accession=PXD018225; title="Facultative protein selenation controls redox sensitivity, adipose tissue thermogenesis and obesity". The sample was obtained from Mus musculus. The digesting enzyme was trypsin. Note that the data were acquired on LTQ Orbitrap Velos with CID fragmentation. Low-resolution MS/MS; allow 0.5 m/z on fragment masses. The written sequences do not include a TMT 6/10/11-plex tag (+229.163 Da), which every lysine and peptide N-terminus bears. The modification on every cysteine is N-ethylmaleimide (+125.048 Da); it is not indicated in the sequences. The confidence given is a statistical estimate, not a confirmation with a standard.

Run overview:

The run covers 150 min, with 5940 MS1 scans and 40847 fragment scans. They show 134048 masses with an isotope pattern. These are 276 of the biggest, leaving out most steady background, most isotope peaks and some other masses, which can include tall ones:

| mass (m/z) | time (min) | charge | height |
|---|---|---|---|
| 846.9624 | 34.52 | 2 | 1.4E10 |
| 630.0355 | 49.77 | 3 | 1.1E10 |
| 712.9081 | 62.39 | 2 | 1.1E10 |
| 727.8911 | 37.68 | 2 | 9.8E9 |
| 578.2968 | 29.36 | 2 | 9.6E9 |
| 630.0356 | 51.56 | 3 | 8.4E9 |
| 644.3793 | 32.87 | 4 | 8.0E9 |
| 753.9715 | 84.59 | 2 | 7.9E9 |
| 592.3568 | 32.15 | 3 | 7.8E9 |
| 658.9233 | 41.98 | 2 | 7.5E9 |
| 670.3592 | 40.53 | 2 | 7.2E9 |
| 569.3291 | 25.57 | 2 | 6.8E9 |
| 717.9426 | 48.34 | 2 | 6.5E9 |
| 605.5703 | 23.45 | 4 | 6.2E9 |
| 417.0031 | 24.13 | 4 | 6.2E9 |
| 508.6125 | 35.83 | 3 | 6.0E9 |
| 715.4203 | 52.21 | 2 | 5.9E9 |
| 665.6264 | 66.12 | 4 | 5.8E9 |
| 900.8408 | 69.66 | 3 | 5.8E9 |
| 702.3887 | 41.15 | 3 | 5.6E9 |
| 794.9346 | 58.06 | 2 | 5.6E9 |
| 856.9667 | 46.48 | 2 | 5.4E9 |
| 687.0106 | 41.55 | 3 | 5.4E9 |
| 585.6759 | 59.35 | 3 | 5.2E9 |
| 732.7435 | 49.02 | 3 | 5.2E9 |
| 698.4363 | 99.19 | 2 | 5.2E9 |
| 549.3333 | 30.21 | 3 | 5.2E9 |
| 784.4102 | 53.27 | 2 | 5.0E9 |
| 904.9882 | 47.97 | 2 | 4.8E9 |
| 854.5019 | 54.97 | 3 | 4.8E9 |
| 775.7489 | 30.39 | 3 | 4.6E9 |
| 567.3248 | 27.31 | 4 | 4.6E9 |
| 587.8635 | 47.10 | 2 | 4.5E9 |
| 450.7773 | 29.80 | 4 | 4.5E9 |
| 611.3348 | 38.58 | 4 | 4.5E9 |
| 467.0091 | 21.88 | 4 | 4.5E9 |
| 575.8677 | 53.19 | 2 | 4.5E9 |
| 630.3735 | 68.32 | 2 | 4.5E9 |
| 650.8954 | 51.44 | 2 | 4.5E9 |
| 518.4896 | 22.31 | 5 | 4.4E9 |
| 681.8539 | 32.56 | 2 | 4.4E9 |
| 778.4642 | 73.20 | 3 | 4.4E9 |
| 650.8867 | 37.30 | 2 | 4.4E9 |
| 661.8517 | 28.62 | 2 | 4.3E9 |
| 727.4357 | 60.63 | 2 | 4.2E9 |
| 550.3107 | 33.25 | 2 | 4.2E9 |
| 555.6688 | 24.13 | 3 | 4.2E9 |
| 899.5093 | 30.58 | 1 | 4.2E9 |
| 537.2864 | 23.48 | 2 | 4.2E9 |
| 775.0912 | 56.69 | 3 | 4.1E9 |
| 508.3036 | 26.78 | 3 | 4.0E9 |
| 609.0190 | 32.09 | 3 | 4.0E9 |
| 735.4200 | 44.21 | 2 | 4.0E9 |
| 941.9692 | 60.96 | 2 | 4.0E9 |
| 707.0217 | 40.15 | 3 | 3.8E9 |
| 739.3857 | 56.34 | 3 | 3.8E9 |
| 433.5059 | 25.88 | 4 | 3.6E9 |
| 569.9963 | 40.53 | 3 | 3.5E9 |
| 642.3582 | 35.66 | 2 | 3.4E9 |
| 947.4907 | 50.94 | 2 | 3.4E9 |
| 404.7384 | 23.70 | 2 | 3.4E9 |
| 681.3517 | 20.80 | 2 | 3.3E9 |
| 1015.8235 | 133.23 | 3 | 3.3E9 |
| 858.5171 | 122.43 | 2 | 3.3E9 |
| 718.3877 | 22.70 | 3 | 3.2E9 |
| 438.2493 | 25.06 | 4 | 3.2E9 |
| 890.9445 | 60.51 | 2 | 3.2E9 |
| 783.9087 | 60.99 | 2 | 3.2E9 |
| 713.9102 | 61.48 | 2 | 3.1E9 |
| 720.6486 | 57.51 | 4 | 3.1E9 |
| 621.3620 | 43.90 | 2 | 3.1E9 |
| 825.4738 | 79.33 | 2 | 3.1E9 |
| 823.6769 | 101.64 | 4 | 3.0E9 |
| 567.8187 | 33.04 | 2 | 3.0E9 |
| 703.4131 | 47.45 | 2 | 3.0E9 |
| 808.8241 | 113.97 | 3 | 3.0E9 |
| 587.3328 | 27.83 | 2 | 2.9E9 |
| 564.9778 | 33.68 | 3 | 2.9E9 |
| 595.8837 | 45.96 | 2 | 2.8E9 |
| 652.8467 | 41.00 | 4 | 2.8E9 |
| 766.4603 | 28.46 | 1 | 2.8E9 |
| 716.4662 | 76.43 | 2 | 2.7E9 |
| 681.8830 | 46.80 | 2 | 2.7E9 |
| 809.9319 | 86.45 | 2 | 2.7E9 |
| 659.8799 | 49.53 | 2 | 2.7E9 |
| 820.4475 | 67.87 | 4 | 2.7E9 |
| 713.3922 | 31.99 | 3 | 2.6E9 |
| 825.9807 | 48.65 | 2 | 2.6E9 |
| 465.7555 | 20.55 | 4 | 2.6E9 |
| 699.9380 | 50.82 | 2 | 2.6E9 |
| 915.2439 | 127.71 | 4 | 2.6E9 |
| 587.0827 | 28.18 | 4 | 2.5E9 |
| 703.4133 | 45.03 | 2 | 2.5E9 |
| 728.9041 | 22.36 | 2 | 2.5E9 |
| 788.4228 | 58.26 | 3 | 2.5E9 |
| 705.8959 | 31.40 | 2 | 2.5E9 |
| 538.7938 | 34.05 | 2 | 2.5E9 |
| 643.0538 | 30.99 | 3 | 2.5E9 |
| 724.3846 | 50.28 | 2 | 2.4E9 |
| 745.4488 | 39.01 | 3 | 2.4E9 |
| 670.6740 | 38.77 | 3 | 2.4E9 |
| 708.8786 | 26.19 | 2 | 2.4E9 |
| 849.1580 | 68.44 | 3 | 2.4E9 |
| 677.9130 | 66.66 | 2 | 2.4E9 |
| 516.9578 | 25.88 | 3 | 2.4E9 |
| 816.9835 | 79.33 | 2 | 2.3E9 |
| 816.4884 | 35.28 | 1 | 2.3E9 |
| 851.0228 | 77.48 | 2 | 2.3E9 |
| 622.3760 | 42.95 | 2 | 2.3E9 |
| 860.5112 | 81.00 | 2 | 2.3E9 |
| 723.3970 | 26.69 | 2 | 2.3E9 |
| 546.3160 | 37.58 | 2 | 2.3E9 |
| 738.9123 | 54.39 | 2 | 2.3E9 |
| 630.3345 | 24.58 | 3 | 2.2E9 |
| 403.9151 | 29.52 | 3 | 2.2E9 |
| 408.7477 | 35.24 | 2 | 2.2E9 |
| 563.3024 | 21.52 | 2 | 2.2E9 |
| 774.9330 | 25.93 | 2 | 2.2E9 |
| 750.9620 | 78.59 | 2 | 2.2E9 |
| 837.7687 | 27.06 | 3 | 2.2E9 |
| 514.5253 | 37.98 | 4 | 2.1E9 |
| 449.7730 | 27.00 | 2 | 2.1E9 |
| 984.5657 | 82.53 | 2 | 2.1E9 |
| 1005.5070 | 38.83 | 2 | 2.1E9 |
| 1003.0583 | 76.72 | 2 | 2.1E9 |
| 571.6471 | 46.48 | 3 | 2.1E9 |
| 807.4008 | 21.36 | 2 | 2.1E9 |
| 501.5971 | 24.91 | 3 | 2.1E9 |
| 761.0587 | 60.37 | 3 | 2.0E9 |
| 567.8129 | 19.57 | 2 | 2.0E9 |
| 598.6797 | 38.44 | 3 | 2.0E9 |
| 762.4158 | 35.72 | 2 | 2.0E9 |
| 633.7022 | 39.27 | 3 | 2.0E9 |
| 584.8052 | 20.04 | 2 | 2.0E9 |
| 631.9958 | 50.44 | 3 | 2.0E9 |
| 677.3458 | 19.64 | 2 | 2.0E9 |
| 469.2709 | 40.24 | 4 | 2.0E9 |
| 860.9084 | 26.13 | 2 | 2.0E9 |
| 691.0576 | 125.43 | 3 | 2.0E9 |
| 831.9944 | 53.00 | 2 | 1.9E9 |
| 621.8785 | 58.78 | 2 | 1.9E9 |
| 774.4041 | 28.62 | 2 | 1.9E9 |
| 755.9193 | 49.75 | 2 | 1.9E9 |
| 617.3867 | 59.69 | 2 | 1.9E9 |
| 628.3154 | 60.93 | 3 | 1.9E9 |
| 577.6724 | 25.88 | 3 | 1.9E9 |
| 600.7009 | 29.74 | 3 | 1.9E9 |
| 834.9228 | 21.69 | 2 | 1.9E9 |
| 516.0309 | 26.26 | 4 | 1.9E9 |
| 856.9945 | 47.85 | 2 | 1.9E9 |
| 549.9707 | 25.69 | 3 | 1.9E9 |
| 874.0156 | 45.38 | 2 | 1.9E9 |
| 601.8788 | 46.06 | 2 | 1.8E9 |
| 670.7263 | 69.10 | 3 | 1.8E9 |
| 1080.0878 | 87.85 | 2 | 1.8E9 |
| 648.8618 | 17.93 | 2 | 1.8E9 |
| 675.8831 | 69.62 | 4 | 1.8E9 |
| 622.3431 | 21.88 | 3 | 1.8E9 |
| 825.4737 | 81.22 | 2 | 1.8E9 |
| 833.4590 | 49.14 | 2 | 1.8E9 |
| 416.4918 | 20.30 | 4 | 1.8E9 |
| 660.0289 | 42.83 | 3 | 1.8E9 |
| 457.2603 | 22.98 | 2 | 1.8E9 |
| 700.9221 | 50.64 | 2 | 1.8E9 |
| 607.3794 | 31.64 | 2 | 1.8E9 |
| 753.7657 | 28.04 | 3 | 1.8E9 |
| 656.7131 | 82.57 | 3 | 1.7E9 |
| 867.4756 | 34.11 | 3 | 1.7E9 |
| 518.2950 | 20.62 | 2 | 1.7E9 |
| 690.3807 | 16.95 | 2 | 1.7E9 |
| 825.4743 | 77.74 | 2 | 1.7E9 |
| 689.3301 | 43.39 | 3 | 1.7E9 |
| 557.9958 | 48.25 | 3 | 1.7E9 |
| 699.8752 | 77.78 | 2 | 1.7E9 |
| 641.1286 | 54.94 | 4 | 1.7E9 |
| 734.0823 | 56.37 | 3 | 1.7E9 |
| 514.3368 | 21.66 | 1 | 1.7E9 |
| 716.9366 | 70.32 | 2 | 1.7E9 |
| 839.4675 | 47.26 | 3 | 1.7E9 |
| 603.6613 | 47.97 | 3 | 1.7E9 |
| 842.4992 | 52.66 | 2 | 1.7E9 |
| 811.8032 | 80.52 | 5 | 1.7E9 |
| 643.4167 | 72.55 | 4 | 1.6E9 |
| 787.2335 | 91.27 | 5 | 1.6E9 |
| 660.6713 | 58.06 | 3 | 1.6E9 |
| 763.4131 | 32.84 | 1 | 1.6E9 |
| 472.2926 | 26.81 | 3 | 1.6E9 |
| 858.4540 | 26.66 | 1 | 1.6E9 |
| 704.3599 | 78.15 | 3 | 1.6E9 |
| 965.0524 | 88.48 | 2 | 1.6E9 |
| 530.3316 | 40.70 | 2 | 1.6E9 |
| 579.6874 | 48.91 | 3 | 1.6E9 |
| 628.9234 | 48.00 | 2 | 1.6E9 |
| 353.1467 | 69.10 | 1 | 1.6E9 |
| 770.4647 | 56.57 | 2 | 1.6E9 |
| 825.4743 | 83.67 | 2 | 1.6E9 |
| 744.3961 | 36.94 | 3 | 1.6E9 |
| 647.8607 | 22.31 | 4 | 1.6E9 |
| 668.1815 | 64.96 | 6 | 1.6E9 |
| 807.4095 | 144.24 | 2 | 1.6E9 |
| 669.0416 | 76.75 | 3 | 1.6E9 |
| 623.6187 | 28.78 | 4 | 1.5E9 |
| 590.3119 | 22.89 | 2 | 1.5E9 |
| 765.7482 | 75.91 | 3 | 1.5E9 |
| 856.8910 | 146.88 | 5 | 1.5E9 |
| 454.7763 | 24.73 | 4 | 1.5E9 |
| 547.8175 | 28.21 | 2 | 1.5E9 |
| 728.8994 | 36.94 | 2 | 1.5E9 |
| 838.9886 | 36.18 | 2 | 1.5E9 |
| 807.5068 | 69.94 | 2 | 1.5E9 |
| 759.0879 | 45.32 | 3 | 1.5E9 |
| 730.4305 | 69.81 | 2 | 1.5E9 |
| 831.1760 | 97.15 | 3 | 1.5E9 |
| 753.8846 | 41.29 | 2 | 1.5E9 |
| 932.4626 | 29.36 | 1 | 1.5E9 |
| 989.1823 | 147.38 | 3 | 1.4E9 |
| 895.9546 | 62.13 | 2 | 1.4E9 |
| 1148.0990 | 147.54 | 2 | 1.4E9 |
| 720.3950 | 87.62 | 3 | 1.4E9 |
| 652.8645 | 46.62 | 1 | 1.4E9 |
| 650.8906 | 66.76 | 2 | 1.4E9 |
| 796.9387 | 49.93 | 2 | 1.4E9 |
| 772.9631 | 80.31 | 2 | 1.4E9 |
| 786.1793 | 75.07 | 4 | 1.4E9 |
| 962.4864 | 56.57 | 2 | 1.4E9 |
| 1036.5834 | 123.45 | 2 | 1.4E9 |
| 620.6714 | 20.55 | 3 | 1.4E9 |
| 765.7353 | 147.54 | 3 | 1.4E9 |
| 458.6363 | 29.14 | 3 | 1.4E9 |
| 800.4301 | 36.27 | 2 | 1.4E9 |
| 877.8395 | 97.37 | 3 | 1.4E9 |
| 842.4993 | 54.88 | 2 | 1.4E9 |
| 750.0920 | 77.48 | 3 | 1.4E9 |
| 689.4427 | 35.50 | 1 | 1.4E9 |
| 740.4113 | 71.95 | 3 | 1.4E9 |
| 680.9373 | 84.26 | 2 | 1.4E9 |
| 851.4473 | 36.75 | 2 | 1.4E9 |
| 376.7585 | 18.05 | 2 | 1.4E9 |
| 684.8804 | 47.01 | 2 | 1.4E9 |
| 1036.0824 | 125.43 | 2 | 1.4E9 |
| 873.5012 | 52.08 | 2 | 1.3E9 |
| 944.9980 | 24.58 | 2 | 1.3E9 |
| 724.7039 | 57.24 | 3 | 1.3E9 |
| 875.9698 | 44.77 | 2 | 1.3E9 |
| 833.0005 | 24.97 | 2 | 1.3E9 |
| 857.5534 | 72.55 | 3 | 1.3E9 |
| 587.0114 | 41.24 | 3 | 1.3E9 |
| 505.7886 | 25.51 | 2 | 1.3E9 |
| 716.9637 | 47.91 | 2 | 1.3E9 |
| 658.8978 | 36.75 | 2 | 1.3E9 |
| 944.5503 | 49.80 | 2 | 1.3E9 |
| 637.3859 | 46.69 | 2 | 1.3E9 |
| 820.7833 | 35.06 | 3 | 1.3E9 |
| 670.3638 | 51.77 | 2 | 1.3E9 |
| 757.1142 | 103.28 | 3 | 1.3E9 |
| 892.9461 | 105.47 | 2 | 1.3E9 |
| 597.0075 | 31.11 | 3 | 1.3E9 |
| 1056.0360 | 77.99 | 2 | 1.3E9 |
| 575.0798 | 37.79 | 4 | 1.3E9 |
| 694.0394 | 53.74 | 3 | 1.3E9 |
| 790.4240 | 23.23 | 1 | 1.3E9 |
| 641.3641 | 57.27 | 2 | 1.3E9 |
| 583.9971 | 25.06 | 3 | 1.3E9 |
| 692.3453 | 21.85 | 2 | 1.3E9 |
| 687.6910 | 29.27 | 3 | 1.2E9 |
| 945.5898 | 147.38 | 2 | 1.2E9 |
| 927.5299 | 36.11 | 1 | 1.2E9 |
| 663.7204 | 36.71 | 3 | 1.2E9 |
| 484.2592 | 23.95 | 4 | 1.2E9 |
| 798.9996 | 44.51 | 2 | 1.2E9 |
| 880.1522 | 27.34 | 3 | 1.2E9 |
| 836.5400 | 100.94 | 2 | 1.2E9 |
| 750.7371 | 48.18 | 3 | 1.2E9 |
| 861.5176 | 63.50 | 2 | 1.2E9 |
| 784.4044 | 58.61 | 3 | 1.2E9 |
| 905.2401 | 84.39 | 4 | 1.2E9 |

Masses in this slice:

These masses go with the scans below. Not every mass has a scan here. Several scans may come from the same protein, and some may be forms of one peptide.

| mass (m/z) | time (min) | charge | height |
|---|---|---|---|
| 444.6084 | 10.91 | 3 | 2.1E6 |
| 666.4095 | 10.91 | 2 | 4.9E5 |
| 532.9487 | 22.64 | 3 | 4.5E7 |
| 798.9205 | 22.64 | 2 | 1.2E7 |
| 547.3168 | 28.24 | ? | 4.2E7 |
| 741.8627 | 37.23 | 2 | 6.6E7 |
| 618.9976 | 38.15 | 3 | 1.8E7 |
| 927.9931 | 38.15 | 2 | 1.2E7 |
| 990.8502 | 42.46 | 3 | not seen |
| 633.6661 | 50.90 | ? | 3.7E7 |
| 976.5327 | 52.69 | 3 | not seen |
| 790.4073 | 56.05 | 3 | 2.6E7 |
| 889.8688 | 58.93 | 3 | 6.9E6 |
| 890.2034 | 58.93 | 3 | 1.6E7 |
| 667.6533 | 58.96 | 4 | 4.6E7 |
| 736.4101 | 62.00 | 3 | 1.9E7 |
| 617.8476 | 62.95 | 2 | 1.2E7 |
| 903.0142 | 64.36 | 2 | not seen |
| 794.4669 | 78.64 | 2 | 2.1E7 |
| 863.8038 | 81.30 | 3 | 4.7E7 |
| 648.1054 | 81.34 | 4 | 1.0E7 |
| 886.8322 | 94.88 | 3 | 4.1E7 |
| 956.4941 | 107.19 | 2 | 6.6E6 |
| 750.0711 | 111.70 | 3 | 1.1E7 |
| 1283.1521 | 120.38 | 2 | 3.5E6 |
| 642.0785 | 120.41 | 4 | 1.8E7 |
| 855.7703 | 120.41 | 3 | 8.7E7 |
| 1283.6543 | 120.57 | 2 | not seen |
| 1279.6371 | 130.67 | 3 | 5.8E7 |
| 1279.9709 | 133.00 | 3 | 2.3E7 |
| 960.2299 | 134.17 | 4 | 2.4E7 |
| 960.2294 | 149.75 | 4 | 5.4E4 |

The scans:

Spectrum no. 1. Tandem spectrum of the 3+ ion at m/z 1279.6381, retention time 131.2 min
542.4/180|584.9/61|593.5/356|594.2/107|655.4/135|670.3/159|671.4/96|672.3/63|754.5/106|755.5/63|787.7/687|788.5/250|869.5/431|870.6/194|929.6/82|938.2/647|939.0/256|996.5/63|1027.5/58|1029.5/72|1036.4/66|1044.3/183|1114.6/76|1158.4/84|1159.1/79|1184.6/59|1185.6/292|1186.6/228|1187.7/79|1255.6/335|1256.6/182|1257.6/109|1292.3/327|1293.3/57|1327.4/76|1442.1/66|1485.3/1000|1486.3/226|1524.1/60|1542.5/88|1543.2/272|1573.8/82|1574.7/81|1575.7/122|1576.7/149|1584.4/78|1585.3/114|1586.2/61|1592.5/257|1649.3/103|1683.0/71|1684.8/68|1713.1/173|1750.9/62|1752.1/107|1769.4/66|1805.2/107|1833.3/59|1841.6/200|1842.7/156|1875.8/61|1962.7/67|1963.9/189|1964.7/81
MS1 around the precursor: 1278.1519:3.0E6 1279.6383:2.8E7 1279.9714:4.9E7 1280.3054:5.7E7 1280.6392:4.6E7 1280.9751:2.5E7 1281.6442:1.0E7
Peak assignments:
  670.3 y6+
  1027.5 y7+ +K
  1114.6 y8+ +S
  1185.6 y9+ +A
  593.5 y9++
  1573.8 y12+ +SWD
  787.7 y12++
  938.2 y14++ +WD
  1044.3 y16++ +PD
  1158.4 y17++ +C
  1327.4 y21++
  1542.5 y24++ +DSC
  542.4 b4+
  655.4 b5+ +L
  754.5 b6+ +V
  869.5 b7+ +D
  1184.6 b9+ +SC
  1255.6 b10+ +A
  1750.9 b14+
  1584.4 b24++
  1575.7 b24-NH3++ or b24-H2O++
  755.5 b6+ M+1
  870.6 b7+ M+1
  1186.6 y9+ M+1
  1256.6 b10+ M+1
  1574.7 y12+ M+1
First choice: ALGALVDSCAPGLCPDWDSWDASKPVNNAR (prob. 90%)
Source protein: Filamin-A (Flna, Q8BTM8)

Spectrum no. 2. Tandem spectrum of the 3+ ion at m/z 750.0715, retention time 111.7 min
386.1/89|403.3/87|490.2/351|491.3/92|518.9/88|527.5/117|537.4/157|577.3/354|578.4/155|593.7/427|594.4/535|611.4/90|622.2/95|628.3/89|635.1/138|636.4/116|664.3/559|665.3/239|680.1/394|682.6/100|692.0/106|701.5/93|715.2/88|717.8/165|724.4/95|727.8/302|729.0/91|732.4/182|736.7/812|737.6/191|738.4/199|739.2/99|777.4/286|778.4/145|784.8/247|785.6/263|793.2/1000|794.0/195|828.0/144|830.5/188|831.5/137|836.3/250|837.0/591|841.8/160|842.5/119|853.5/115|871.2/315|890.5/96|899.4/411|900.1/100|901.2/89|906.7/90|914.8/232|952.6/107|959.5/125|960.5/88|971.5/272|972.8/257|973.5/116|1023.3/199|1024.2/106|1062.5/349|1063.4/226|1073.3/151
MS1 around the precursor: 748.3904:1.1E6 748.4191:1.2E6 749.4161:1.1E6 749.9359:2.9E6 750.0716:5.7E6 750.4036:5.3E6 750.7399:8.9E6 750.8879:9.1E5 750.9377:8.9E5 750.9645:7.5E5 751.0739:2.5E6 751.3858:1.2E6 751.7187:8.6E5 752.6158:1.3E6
Peak assignments:
  403.3 y3+ +IDR
  490.2 y4+ +S
  577.3 y5+ +S
  664.3 y6+ +S
  777.4 y7+ +L
  890.5 y8+ +L
  1062.5 y10+ +GD
  830.5 b6+
  959.5 b7+ +E
  593.7 b9++ +NI
  680.1 b11++ +GD
  736.7 b12++ +L
  793.2 b13++ +L
  491.3 y4+ M+1
  578.4 y5+ M+1
  665.3 y6+ M+1
  778.4 y7+ M+1
  1063.4 y10+ M+1
First choice: VETATVENIGDLLSSSIDR (prob. 99%)
Source protein: Isoform 2 of Inhibitor of nuclear factor kappa-B kinase-interacting protein (Ikbip, Q9DBZ1-2)

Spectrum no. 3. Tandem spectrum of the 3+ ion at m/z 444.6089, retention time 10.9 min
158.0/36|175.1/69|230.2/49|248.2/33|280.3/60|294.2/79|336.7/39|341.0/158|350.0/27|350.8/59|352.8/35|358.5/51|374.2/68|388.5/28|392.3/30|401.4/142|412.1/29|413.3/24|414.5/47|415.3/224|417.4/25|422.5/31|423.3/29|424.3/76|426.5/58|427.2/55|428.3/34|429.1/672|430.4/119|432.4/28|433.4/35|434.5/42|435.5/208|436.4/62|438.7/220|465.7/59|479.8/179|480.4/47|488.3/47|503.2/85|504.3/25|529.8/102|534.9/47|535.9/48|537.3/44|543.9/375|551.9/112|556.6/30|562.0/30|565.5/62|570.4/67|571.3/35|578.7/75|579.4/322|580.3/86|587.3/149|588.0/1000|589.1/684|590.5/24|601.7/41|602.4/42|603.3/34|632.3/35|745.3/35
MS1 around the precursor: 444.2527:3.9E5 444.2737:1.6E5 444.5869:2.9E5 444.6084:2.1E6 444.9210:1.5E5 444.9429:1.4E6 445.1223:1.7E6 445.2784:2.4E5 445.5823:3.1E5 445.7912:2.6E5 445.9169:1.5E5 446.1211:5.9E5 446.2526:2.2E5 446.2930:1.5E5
Peak assignments:
  175.1 y1+ +R
  374.2 y3+ +QA
  503.2 y4+ +E
  632.3 y5+ +E
  745.3 y6+ +L
  587.3 b1+ +K
  415.3 b3++ +LE
  479.8 b4++ +E
  543.9 b5++ +Q
  579.4 b6++ +A
  438.7 p-H2O+++
  504.3 y4+ M+1
First choice: KLEEQAR (prob. 90%)
Source protein: Src substrate cortactin (Cttn, Q60598)

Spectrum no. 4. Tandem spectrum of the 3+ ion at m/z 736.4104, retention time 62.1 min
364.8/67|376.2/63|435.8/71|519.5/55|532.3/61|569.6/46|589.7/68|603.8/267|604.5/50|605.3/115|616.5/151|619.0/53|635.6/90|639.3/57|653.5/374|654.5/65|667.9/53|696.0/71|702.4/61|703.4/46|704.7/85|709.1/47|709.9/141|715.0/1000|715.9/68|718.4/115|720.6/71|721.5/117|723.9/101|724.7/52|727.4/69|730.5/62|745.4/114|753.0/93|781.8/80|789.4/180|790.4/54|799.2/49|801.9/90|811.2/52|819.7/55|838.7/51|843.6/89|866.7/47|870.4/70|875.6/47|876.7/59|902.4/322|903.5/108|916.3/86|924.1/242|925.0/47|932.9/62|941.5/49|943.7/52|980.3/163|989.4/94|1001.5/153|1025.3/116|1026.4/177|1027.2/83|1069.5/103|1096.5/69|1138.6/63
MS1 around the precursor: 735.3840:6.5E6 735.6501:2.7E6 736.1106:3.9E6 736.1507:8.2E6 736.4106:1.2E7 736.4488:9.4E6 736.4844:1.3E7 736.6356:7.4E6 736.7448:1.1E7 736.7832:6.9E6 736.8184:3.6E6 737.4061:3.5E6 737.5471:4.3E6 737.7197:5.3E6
Peak assignments:
  376.2 y4+
  605.3 y7+ +TGA
  718.4 y8+ +L
  789.4 y9+ +A
  902.4 y10+ +L
  1001.5 y11+ +V
  1138.6 y12+ +H
  870.4 b7+
  941.5 b8+ +A
  1069.5 b9+ +Q
  603.8 b10++ +H
  653.5 b11++ +V
  709.9 b12++ +L
  745.4 b13++ +A
  801.9 b14++ +L
  916.3 b17++ +TGA
  843.6 b15-H2O++
  790.4 y9+ M+1
  903.5 y10+ M+1
First choice: ADLQAAAAQHVLALTGAGSGR (prob. 99%)
Source protein: Protein HGH1 homolog (Hgh1, Q8C3I8)

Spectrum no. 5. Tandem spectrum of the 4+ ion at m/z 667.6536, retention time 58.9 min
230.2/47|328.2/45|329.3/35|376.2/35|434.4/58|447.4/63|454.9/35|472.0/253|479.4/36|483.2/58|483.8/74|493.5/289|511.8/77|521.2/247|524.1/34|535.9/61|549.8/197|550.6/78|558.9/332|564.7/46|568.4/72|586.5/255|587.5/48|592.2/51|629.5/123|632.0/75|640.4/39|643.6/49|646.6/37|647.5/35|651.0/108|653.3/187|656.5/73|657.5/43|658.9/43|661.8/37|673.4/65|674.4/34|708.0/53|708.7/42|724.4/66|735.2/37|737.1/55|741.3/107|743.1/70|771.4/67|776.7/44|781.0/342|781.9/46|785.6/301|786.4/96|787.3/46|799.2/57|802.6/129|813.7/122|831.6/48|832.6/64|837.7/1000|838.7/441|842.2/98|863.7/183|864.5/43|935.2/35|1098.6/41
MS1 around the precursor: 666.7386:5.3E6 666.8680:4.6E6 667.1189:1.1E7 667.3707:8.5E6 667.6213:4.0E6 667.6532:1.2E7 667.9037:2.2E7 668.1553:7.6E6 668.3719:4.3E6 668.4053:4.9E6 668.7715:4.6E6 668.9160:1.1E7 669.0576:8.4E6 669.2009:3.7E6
Peak assignments:
  376.2 y1+ +K
  447.4 y2+ +A
  673.4 y4+ +PE
  472.0 y6++ +LR
  785.6 y11++
  842.2 y12++ +I
  935.2 y14++ +GE
  493.5 b5++
  1098.6 b6+ +I
  549.8 b6++
  799.2 b10++
  863.7 b11++ +E
  741.3 b15+++
  674.4 y4+ M+1
First choice: VLKGEIPWSQELRPEAK (prob. 99%)
Source protein: 3-phosphoinositide-dependent protein kinase 1 (Pdpk1, Q9Z2A0)

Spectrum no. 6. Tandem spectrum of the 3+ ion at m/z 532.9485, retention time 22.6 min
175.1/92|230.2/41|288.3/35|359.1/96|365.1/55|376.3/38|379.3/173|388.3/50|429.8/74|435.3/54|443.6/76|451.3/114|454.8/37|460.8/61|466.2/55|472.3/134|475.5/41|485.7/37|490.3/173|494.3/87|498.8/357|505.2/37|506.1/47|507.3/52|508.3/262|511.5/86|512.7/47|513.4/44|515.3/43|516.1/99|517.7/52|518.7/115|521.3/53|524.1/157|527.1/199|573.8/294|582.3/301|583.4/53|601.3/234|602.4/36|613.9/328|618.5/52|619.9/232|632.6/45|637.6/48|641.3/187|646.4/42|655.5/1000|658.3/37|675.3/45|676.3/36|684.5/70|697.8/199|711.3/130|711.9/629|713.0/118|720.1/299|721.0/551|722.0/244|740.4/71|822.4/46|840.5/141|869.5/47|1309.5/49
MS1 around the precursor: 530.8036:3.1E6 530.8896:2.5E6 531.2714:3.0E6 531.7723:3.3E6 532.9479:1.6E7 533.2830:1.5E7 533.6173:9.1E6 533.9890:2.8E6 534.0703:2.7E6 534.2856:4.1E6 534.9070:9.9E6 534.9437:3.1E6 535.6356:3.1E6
Peak assignments:
  175.1 y1+ +R
  288.3 y2+ +I
  451.3 y3+ +Y
  582.3 y4+ +M
  711.3 y5+ +E
  840.5 y6+ +E
  498.8 y7++ +R
  619.9 y9++ +IE
  359.1 b1+ +E
  472.3 b2+ +I
  601.3 b3+ +E
  379.3 b4++ +R
  508.3 b6++ +EE
  573.8 b7++ +M
  1309.5 b8+ +Y
  655.5 b8++
  711.9 b9++ +I
  822.4 y6-H2O+
  740.4 b4-NH3+
  869.5 b5-NH3+
  646.4 b8-H2O++
  527.1 p-H2O+++
  602.4 b3+ M+1
First choice: EIEREEMYIR (prob. 99%)
Source protein: Dedicator of cytokinesis protein 1 (Dock1, Q8BUR4)

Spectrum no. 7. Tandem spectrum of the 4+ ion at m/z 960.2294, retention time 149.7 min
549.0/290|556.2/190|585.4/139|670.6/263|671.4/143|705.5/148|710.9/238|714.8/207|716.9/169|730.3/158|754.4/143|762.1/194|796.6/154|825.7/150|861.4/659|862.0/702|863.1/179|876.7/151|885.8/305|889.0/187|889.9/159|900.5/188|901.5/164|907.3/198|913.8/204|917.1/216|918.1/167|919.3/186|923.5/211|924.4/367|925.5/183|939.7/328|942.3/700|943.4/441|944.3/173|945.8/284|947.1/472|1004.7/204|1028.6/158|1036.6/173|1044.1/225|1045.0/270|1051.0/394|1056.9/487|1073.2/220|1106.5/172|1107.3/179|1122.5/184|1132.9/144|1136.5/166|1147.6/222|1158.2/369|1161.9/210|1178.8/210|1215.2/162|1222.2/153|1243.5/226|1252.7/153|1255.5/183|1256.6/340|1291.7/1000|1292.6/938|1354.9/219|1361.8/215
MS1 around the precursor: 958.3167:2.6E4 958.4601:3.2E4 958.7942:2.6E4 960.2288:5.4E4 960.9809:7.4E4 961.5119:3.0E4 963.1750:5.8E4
Peak assignments: none made
First choice: unidentified

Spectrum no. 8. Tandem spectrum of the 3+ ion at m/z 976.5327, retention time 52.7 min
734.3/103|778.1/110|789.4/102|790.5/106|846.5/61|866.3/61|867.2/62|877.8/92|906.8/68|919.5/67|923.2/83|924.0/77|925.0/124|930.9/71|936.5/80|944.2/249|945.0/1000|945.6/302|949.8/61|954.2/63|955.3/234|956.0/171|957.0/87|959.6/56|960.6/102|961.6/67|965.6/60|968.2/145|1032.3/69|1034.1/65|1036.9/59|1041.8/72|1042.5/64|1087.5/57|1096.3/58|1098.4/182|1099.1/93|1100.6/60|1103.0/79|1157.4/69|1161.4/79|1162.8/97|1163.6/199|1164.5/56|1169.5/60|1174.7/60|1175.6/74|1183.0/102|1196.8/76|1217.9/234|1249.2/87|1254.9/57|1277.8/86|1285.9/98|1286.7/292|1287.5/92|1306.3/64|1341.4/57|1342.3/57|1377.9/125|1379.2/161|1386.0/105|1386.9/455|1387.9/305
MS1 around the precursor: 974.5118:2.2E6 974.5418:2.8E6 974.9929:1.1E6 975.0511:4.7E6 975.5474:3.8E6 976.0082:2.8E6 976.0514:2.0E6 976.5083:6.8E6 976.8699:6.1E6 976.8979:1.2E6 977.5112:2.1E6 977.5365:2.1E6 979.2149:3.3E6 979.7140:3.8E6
Peak assignments:
  846.5 y4+
  959.6 y5+ +L
  1174.7 y7+ +SQ
  1096.3 y14++
  1285.9 y17++ +HLE
  1196.8 b8+
  877.8 b11++ +KAE
  1098.4 b15++
  1162.8 b16++ +E
  1286.7 y8-NH3+
First choice: QHLEETTQKAESQLLECK (prob. 90%)
Source protein: Nucleoprotein TPR (Tpr, F6ZDS4)

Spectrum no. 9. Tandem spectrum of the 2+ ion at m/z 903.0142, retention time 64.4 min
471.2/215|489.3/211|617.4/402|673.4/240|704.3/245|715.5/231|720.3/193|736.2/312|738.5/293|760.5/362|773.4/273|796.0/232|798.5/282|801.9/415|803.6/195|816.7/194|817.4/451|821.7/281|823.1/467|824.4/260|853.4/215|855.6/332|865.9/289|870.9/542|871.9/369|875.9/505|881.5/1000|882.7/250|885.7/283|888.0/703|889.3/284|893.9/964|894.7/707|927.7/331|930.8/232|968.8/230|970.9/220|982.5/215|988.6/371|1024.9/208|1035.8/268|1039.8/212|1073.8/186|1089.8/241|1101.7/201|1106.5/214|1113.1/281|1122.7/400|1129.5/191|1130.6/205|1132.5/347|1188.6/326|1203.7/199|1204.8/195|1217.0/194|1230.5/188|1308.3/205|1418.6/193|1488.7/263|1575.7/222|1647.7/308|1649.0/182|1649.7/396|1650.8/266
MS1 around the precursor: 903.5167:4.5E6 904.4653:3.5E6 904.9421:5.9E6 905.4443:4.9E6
Peak assignments: none made
First choice: unassigned

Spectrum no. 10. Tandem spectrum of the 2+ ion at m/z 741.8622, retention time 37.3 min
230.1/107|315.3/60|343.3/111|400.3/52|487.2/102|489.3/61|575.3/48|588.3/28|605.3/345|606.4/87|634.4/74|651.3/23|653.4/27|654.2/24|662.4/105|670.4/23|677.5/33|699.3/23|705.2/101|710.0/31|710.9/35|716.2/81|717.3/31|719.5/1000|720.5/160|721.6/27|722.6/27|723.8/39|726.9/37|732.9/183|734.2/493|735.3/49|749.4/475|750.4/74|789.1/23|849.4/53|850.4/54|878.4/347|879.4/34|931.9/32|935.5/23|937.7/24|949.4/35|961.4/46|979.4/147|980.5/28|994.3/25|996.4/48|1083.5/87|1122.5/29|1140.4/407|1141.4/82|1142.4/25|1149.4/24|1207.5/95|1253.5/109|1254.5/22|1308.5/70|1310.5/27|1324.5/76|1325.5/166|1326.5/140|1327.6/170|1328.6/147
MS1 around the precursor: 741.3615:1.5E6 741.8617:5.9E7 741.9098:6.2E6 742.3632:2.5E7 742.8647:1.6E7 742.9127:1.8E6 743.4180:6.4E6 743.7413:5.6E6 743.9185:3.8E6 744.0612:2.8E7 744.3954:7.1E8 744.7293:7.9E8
Peak assignments:
  605.3 y4+
  734.2 y5+ +E
  849.4 y6+ +D
  996.4 y7+ +F
  1083.5 y8+ +S
  1140.4 y9+ +G
  343.3 b1+ +I
  400.3 b2+ +G
  487.2 b3+ +S
  634.4 b4+ +F
  749.4 b5+ +D
  878.4 b6+ +E
  1207.5 b8+ +TC
  1308.5 b9+ +T
  588.3 y4-NH3+
  1122.5 y9-H2O+
  961.4 b7-H2O+
  315.3 a1+
  979.4 b7+ or y7-NH3+
  732.9 p-H2O++
  735.3 y5+ M+1
  750.4 b5+ M+1
  879.4 b6+ M+1
  1141.4 y9+ M+1
First choice: IGSFDETCTR (prob. 99%)
Source protein: 3-phosphoinositide-dependent protein kinase 1 (Pdpk1, Q9Z2A0)

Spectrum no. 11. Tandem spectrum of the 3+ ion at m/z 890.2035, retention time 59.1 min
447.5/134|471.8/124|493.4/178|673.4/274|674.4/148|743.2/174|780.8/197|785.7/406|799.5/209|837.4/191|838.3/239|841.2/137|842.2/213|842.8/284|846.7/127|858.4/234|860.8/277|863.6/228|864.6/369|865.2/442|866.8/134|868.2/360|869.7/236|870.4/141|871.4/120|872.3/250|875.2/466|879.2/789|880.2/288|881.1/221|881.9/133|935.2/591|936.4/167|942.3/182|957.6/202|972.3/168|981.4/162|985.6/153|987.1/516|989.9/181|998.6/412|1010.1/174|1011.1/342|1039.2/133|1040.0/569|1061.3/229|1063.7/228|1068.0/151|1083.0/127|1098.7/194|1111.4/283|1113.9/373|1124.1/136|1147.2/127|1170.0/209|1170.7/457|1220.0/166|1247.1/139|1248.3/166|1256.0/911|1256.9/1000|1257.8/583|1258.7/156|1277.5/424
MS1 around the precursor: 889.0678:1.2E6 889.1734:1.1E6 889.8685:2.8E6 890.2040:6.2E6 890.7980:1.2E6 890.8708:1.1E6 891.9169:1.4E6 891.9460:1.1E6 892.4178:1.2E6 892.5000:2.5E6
Peak assignments:
  447.5 y2+ +AK
  673.4 y4+ +PE
  785.7 y11++
  842.2 y12++ +I
  935.2 y14++ +GE
  1113.9 y15++ +K
  780.8 y16+++ +L
  799.5 b3+ +VLK
  985.6 b5+ +GE
  493.4 b5++
  1098.7 b6+ +I
  863.6 b11++
  998.6 b13++ +LR
  1111.4 b15++ +PE
  674.4 y4+ M+1
First choice: VLKGEIPWSQELRPEAK with an M+1 precursor (prob. 98%)
Source protein: 3-phosphoinositide-dependent protein kinase 1 (Pdpk1, Q9Z2A0)

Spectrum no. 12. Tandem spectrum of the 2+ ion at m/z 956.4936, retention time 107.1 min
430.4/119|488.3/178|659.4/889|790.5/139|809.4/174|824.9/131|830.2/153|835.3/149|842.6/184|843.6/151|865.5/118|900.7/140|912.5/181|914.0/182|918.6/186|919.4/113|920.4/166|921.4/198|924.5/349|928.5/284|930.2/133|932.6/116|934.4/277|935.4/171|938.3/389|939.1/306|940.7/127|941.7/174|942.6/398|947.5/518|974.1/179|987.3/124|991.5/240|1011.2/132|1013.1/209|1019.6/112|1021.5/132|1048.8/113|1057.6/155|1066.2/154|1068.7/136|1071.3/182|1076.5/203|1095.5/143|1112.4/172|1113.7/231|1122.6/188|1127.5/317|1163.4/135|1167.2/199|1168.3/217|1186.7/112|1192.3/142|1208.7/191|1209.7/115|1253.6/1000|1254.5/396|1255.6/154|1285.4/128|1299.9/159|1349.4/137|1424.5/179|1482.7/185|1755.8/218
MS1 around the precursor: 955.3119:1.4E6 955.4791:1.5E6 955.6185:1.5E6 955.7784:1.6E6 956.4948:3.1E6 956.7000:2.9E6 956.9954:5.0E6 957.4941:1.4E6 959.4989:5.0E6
Peak assignments:
  488.3 y4+
  991.5 y9+
  1122.6 y10+ +M
  1253.6 y11+ +M
  1482.7 y13+ +ND
  430.4 b2+ +SI
  659.4 b4+ +ND
  790.5 b5+ +M
  921.4 b6+ +M
  1095.5 b8+ +SS
  1208.7 b9+ +L
  1424.5 b11+ +SE
  947.5 p-H2O++
  1209.7 b9+ M+1
  1254.5 y11+ M+1
First choice: SINDMMSSLSELTVR (prob. 99%)
Source protein: Dedicator of cytokinesis protein 1 (Dock1, Q8BUR4)

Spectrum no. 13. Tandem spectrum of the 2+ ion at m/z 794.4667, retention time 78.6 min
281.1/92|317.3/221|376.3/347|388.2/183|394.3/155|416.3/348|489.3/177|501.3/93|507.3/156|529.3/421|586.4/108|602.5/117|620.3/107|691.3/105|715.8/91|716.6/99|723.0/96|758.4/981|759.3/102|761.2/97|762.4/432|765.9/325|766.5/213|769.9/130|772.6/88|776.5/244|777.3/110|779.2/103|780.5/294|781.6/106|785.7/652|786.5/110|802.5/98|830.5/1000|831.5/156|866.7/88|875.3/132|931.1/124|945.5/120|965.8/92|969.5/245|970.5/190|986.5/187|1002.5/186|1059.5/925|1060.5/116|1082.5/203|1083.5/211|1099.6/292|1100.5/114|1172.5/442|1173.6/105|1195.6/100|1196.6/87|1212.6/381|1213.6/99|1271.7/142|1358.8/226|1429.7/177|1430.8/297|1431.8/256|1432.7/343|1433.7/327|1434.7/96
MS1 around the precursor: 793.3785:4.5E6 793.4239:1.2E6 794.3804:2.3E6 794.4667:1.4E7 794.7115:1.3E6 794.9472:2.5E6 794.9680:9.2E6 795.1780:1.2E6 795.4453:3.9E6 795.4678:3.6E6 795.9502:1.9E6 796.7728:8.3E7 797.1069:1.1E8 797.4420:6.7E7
Peak assignments:
  376.3 y1+ +K
  489.3 y2+ +L
  602.5 y3+ +L
  830.5 y4+ +C
  945.5 y5+ +D
  1002.5 y6+ +G
  1059.5 y7+ +G
  1172.5 y8+ +L
  1271.7 y9+ +V
  317.3 b1+ +S
  416.3 b2+ +V
  529.3 b3+ +L
  586.4 b4+ +G
  758.4 b6+ +GD
  986.5 b7+ +C
  1099.6 b8+ +L
  1212.6 b9+ +L
  388.2 a2+
  501.3 a3+
  785.7 p-H2O++
  759.3 b6+ M+1
  831.5 y4+ M+1
  1060.5 y7+ M+1
  1100.5 b8+ M+1
  1173.6 y8+ M+1
  1213.6 b9+ M+1
First choice: SVLGGDCLLK (prob. 99%)
Source protein: Tyrosine-protein kinase CSK (Csk, P41241)

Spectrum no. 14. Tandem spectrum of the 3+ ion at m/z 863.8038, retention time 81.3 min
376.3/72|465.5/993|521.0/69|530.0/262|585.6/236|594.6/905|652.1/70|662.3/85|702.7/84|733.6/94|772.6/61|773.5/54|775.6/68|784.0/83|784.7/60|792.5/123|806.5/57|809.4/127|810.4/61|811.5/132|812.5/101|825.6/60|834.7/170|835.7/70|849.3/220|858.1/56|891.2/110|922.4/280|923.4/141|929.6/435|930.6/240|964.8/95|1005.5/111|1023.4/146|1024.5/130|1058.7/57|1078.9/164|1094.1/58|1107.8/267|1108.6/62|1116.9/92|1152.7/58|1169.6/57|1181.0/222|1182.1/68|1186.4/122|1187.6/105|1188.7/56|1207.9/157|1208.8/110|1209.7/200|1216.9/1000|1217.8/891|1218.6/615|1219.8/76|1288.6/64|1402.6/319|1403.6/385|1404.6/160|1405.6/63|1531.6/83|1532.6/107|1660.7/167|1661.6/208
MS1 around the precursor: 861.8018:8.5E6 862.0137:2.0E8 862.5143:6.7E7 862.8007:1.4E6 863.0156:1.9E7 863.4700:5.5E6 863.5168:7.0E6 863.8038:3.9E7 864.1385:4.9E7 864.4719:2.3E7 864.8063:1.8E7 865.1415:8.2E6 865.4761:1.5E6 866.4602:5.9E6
Peak assignments:
  376.3 y1+ +K
  733.6 y2+ +K
  929.6 y4+ +PV
  465.5 y4++
  1058.7 y5+ +E
  530.0 y5++
  652.1 y7++ +DE
  1403.6 y8+ +T
  702.7 y8++
  784.0 y9++ +Y
  834.7 y10++ +T
  891.2 y11++ +I
  964.8 y12++ +F
  1078.9 y13++ +C
  662.3 b3+ +GFC
  809.4 b4+ +F
  922.4 b5+ +I
  1023.4 b6+ +T
  1186.4 b7+ +Y
  1402.6 b9+ +TD
  1531.6 b10+ +E
  1660.7 b11+ +E
  1107.8 b14++ +PVK
  825.6 y10-H2O++
  1005.5 b6-H2O+
  594.6 y11+++ or y6++
  810.4 b4+ M+1
  923.4 b5+ M+1
  930.6 y4+ M+1
  1404.6 y8+ M+1
  1661.6 b11+ M+1
First choice: GFCFITYTDEEPVKK (prob. 99%)
Source protein: Heterogeneous nuclear ribonucleoprotein D-like (Hnrnpdl, Q9Z130)

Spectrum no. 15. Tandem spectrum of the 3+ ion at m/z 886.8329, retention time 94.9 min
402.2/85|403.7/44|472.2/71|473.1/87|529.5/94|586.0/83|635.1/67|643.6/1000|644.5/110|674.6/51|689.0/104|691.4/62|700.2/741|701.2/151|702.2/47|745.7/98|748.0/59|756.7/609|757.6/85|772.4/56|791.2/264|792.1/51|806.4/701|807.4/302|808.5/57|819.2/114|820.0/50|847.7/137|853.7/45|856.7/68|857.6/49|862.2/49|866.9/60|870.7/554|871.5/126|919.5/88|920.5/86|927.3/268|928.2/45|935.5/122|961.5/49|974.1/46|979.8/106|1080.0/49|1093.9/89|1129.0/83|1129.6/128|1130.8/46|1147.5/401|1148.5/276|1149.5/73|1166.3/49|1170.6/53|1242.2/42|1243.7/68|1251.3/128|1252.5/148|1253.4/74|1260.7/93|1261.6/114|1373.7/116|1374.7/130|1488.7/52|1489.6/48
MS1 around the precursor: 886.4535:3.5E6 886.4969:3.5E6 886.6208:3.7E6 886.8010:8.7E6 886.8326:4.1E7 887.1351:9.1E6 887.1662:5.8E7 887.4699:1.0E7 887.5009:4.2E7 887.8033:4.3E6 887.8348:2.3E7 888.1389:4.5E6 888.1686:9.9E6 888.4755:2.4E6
Peak assignments:
  806.4 y7+
  403.7 y7++
  919.5 y8+ +I
  1147.5 y9+ +C
  1260.7 y10+ +I
  1373.7 y11+ +L
  1488.7 y12+ +D
  472.2 b4++
  529.5 b5++ +N
  1170.6 b6+ +L
  586.0 b6++
  643.6 b7++ +D
  700.2 b8++ +L
  756.7 b9++ +I
  870.7 b10++ +C
  927.3 b11++ +I
  691.4 y6-H2O+
  807.4 y7+ M+1
  1148.5 y9+ M+1
  1489.6 y12+ M+1
First choice: VKQENLDLICIPTSFQAR (prob. 99%)
Source protein: Ribose-5-phosphate isomerase (Rpia, P47968)

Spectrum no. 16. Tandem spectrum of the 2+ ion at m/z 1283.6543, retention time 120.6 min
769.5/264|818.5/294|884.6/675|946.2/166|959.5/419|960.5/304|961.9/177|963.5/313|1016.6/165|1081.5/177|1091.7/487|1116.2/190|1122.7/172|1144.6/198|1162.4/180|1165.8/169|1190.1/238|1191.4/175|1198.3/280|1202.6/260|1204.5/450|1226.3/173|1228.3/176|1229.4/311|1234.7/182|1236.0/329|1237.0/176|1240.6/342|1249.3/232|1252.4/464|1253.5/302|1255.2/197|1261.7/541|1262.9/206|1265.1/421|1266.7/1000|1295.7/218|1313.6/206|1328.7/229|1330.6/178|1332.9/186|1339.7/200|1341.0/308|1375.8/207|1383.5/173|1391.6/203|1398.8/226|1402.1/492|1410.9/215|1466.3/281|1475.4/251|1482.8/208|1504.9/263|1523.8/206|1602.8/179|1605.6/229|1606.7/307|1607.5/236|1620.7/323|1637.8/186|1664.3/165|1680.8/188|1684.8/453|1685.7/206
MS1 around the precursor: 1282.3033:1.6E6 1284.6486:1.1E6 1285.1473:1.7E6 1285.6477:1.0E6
Peak assignments: none made
First choice: no reliable match

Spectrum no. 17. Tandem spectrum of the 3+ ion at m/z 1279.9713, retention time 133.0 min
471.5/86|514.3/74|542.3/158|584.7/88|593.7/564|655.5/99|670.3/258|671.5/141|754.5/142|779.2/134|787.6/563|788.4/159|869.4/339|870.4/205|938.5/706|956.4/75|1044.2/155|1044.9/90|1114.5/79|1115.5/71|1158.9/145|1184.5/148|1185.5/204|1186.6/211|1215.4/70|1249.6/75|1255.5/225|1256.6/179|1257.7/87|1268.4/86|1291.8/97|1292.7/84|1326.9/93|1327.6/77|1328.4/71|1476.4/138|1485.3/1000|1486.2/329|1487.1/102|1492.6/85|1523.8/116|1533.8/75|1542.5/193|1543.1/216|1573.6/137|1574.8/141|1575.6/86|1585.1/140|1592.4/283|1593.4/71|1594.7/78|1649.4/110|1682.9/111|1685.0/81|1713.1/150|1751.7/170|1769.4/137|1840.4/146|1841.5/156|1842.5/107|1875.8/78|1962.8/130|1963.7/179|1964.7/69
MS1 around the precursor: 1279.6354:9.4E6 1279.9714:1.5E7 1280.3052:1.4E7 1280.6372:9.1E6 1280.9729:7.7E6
Peak assignments:
  1186.6 y9+
  593.7 y9++
  1574.8 y12+ +SWD
  787.6 y12++
  1875.8 y14+ +WD
  1044.2 y16++ +PD
  1158.9 y17++ +C
  1215.4 y18++ +L
  1327.6 y21++ +APG
  1485.3 y23++ +SC
  1543.1 y24++ +D
  1592.4 y25++ +V
  1713.1 y28++ +GAL
  1769.4 y29++ +L
  542.3 b4+
  655.5 b5+ +L
  754.5 b6+ +V
  869.4 b7+ +D
  956.4 b8+ +S
  1184.5 b9+ +C
  1255.5 b10+ +A
  1962.8 b16+
  1533.8 y24-H2O++
  514.3 a4+
  938.5 b8-H2O+ or y14++
  870.4 b7+ M+1
  1256.6 b10+ M+1
  1575.6 y12+ M+1
  1963.7 b16+ M+1
First choice: ALGALVDSCAPGLCPDWDSWDASKPVN[Deamidated]NAR (prob. 15%); or ALGALVDSCAPGLCPDWDSWDASKPVNN[Deamidated]AR (prob. 10%); or something else (prob. 75%)
Source protein: Filamin-A (Flna, Q8BTM8), if the peptide is right

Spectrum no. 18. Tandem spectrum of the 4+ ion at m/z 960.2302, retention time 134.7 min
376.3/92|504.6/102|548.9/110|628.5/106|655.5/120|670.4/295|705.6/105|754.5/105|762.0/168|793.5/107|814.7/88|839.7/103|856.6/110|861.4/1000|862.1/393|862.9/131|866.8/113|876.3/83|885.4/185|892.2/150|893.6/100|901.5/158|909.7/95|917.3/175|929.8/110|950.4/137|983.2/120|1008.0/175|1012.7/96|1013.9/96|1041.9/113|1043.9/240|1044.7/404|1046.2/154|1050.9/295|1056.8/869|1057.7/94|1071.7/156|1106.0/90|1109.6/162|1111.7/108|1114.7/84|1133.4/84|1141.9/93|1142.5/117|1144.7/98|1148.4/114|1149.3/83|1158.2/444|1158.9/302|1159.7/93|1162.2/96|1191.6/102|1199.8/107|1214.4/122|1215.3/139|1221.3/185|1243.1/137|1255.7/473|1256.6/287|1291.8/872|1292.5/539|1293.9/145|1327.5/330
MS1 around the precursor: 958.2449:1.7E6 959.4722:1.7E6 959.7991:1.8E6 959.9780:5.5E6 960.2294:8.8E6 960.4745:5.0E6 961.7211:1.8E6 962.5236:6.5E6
Peak assignments:
  670.4 y6+
  1114.7 y8+ +SK
  1158.2 y17++
  1243.1 y19++ +GL
  1291.8 y20++ +P
  861.4 y20+++
  1327.5 y21++ +A
  885.4 y21+++
  655.5 b5+
  754.5 b6+ +V
  1255.7 b10+
  1256.6 b10+ M+1
First choice: ALGALVDSCAPGLCPDWDSWDASKPVNNAR with an M+1 precursor (prob. 90%)
Source protein: Filamin-A (Flna, Q8BTM8)

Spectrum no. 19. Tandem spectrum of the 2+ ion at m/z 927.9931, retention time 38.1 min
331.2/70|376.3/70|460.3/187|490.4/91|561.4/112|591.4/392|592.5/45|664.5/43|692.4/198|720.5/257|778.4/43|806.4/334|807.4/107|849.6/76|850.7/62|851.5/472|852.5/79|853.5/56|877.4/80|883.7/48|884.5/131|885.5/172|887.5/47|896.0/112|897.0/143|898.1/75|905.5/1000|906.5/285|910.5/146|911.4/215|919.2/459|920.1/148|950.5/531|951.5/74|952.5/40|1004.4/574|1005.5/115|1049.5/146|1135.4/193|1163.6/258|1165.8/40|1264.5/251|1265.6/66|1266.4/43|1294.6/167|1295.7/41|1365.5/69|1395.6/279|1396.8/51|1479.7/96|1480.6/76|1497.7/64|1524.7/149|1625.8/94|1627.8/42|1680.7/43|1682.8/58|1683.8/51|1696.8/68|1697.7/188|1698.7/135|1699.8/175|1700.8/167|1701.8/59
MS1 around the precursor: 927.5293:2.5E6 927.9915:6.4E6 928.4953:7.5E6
Peak assignments:
  376.3 y1+ +K
  490.4 y2+ +N
  591.4 y3+ +T
  720.5 y4+ +E
  851.5 y5+ +M
  950.5 y6+ +V
  1049.5 y7+ +V
  1163.6 y8+ +N
  1294.6 y9+ +M
  1395.6 y10+ +T
  1524.7 y11+ +E
  331.2 b1+ +T
  460.3 b2+ +E
  561.4 b3+ +T
  692.4 b4+ +M
  806.4 b5+ +N
  905.5 b6+ +V
  1004.4 b7+ +V
  1135.4 b8+ +M
  1264.5 b9+ +E
  1365.5 b10+ +T
  1479.7 b11+ +N
  887.5 b6-H2O+
  664.5 a4+
  778.4 a5+
  877.4 a6+
  919.2 p-H2O++
  592.5 y3+ M+1
  807.4 b5+ M+1
  852.5 y5+ M+1
  906.5 b6+ M+1
  951.5 y6+ M+1
  1005.5 b7+ M+1
  1265.6 b9+ M+1
  1295.7 y9+ M+1
  1396.8 y10+ M+1
  1480.6 b11+ M+1
First choice: TETMNVVMETNK (prob. 99%)
Source protein: Nucleoprotein TPR (Tpr, F6ZDS4)

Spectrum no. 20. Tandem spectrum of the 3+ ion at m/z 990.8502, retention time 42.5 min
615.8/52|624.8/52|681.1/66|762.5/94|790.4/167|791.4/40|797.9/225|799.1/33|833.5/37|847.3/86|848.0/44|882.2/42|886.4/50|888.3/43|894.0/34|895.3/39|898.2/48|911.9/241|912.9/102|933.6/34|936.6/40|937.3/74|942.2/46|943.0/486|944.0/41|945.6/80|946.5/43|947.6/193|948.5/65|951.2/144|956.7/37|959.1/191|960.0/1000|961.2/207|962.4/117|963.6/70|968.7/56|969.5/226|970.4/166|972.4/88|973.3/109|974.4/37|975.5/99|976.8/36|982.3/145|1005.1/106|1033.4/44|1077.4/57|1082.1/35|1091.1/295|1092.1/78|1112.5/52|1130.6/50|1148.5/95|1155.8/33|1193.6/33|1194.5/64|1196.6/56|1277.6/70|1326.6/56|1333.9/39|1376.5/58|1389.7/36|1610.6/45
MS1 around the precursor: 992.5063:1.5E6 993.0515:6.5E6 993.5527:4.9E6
Peak assignments:
  790.4 y7+
  1077.4 y10+ +DGD
  1148.5 y11+ +A
  1277.6 y12+ +E
  1376.5 y13+ +V
  1610.6 y15+ +YA
  762.5 b11++
  797.9 b12++ +A
  847.3 b13++ +V
  911.9 b14++ +E
  947.6 b15++ +A
  1091.1 b18++ +DGD
  1196.6 b20++ +PN
  888.3 y8-NH3+
  1005.1 b16++ or y19-H2O++
  791.4 y7+ M+1
First choice: KGATGATTTIYAVEADGDPNAGFER (prob. 99%)
Source protein: Chromodomain-helicase-DNA-binding protein 1 (Chd1, P40201)

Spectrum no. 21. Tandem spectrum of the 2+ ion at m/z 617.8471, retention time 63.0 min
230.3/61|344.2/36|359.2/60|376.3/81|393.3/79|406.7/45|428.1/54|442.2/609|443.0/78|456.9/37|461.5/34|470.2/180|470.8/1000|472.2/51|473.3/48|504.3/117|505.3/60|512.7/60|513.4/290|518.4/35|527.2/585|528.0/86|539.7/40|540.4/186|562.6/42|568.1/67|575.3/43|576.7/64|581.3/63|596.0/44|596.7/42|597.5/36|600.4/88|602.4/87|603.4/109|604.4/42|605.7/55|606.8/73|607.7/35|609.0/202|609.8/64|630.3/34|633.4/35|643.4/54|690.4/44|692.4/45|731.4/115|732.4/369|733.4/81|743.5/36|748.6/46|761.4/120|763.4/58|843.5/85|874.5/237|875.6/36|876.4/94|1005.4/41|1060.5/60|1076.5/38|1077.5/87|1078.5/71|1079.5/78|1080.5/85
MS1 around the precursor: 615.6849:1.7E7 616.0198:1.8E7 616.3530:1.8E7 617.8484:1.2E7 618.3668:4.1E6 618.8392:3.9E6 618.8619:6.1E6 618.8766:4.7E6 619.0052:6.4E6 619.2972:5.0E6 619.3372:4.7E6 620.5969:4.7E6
Peak assignments:
  692.4 y5+
  763.4 y6+ +A
  876.4 y7+ +L
  359.2 b1+ +E
  472.2 b2+ +L
  630.3 b4+ +AS
  761.4 b5+ +M
  874.5 b6+ +L
  1060.5 b7+ +W
  743.5 b5-H2O+
  602.4 a4+
  609.0 p-H2O++
  875.6 b6+ M+1
First choice: ELASMLWR (prob. 90%)
Source protein: Atrial natriuretic peptide receptor 2 (Npr2, Q6VVW5)

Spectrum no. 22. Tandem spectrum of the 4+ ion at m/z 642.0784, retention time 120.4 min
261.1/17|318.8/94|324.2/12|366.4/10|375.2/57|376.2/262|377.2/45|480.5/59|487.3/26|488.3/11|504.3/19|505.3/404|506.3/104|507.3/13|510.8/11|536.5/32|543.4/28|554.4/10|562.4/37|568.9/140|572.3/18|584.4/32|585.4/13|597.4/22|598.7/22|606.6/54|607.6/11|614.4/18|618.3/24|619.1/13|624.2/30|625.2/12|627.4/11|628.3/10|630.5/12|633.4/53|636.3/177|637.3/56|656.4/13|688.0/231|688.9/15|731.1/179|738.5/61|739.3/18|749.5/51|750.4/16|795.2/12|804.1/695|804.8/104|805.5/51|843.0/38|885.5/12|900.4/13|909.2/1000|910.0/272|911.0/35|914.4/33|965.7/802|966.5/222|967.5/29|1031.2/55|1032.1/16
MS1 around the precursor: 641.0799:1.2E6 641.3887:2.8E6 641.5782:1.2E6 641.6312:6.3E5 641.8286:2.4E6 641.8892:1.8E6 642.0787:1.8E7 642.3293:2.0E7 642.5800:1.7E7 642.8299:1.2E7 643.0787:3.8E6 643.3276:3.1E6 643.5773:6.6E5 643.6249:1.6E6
Peak assignments:
  376.2 y1+ +K
  505.3 y2+ +E
  636.3 y3+ +M
  318.8 y3++
  749.5 y4+ +L
  375.2 y4++
  480.5 y6++ +PI
  688.0 y9++ +HFM
  738.5 b11++
  804.1 b12++ +M
  909.2 b14++ +PI
  965.7 b15++ +L
  1031.2 b16++ +M
  487.3 y2-H2O+
  618.3 y3-H2O+
  377.2 y1+ M+1
  488.3 y2-H2O+ M+1
  506.3 y2+ M+1
  637.3 y3+ M+1
  750.4 y4+ M+1
First choice: GDVDMSEVEHFMPILMEK (prob. 99%)
Source protein: AP-1 complex subunit mu-1 (Ap1m1, P35585)

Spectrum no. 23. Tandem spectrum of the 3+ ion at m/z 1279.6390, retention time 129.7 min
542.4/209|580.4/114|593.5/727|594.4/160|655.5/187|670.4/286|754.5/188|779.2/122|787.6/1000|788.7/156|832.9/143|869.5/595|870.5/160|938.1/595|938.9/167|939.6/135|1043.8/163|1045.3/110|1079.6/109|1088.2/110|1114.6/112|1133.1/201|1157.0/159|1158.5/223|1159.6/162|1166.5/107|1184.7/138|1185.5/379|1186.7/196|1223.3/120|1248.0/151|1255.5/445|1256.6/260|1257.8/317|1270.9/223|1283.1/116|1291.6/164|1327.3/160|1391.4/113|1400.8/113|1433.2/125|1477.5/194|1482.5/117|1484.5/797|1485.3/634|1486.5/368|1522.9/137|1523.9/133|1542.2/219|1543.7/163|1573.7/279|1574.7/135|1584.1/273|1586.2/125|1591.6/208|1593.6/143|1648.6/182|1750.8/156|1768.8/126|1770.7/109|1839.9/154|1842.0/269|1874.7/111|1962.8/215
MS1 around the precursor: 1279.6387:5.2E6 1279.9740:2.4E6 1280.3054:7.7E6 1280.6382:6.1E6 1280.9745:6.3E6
The same precursor as scan 1, but 2 min earlier. The peaks in common include scan 1's y9+, y9++, y12+, y12++, y14++, y17++, y21++ and y24++.
Peak assignments:
  670.4 y6+
  1114.6 y8+ +SK
  1185.5 y9+ +A
  593.5 y9++
  1573.7 y12+ +SWD
  787.6 y12++
  1874.7 y14+ +WD
  938.1 y14++
  1043.8 y16++ +PD
  1158.5 y17++ +C
  1291.6 y20++ +PGL
  1327.3 y21++ +A
  1484.5 y23++ +SC
  1542.2 y24++ +D
  1591.6 y25++ +V
  1648.6 y26++ +L
  1768.8 y29++ +LGA
  542.4 b4+
  655.5 b5+ +L
  754.5 b6+ +V
  869.5 b7+ +D
  1184.7 b9+ +SC
  1255.5 b10+ +A
  1522.9 b13+ +PGL
  1750.8 b14+ +C
  1962.8 b16+ +PD
  1584.1 b24++
  1166.5 b9-H2O+
  870.5 b7+ M+1
  1186.7 y9+ M+1
  1256.6 b10+ M+1
  1523.9 b13+ M+1
  1574.7 y12+ M+1
First choice: ALGALVDSCAPGLCPDWDSWDASKPVNNAR (prob. 99%)
Source protein: Filamin-A (Flna, Q8BTM8)

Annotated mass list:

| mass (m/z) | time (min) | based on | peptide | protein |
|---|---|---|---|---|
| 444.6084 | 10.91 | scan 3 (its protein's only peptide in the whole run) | KLEEQAR | Cttn (rests on one peptide) |
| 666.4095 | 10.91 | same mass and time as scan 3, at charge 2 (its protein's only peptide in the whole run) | KLEEQAR | Cttn (rests on one peptide) |
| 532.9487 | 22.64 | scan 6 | EIEREEMYIR | Dock1 |
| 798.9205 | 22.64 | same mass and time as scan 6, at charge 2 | EIEREEMYIR | Dock1 |
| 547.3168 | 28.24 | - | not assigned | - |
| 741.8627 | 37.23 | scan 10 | IGSFDETCTR | Pdpk1 |
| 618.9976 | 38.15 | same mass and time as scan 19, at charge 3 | TETMNVVMETNK | Tpr |
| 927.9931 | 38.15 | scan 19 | TETMNVVMETNK | Tpr |
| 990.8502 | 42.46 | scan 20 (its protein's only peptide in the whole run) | KGATGATTTIYAVEADGDPNAGFER | Chd1 (rests on one peptide) |
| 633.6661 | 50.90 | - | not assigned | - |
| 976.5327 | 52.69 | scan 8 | QHLEETTQKAESQLLECK | Tpr |
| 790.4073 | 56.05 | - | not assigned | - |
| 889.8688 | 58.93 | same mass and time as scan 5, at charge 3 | VLKGEIPWSQELRPEAK | Pdpk1 |
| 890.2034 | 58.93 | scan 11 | VLKGEIPWSQELRPEAK with an M+1 precursor | Pdpk1 |
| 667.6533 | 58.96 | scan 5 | VLKGEIPWSQELRPEAK | Pdpk1 |
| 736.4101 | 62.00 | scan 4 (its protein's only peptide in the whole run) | ADLQAAAAQHVLALTGAGSGR | Hgh1 (rests on one peptide) |
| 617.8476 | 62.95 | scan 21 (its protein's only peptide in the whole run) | ELASMLWR | Npr2 (rests on one peptide) |
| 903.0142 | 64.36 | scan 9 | not assigned | - |
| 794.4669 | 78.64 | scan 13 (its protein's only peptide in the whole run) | SVLGGDCLLK | Csk (rests on one peptide) |
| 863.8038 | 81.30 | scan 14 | GFCFITYTDEEPVKK | Hnrnpdl |
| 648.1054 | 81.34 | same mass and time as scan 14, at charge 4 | GFCFITYTDEEPVKK | Hnrnpdl |
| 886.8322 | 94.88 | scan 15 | VKQENLDLICIPTSFQAR | Rpia |
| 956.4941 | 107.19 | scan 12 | SINDMMSSLSELTVR | Dock1 |
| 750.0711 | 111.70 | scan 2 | VETATVENIGDLLSSSIDR | Ikbip |
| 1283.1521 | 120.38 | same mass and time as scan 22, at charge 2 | GDVDMSEVEHFMPILMEK | Ap1m1 |
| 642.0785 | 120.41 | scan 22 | GDVDMSEVEHFMPILMEK | Ap1m1 |
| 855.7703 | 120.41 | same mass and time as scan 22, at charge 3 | GDVDMSEVEHFMPILMEK | Ap1m1 |
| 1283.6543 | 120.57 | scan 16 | not assigned | - |
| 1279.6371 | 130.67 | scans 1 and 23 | ALGALVDSCAPGLCPDWDSWDASKPVNNAR | Flna |
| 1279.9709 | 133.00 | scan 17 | ALGALVDSCAPGLCPDWDSWDASKPVN[Deamidated]NAR (only a guess) | Flna, if the peptide is right |
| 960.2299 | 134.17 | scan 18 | ALGALVDSCAPGLCPDWDSWDASKPVNNAR with an M+1 precursor | Flna |
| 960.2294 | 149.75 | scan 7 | not assigned | - |

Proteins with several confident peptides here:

- Scans 5, 10 and 11: 2 peptides of 3-phosphoinositide-dependent protein kinase 1 (Pdpk1, Q9Z2A0). These scans cover residues 177-186 and 496-512 of its 559 residues.
- Scans 6 and 12: 2 peptides of Dedicator of cytokinesis protein 1 (Dock1, Q8BUR4). These scans cover residues 778-792 and 1209-1218 of its 1865 residues.
- Scans 8 and 19: 2 peptides of Nucleoprotein TPR (Tpr, F6ZDS4). These scans cover residues 1185-1202 and 1340-1351 of its 2431 residues.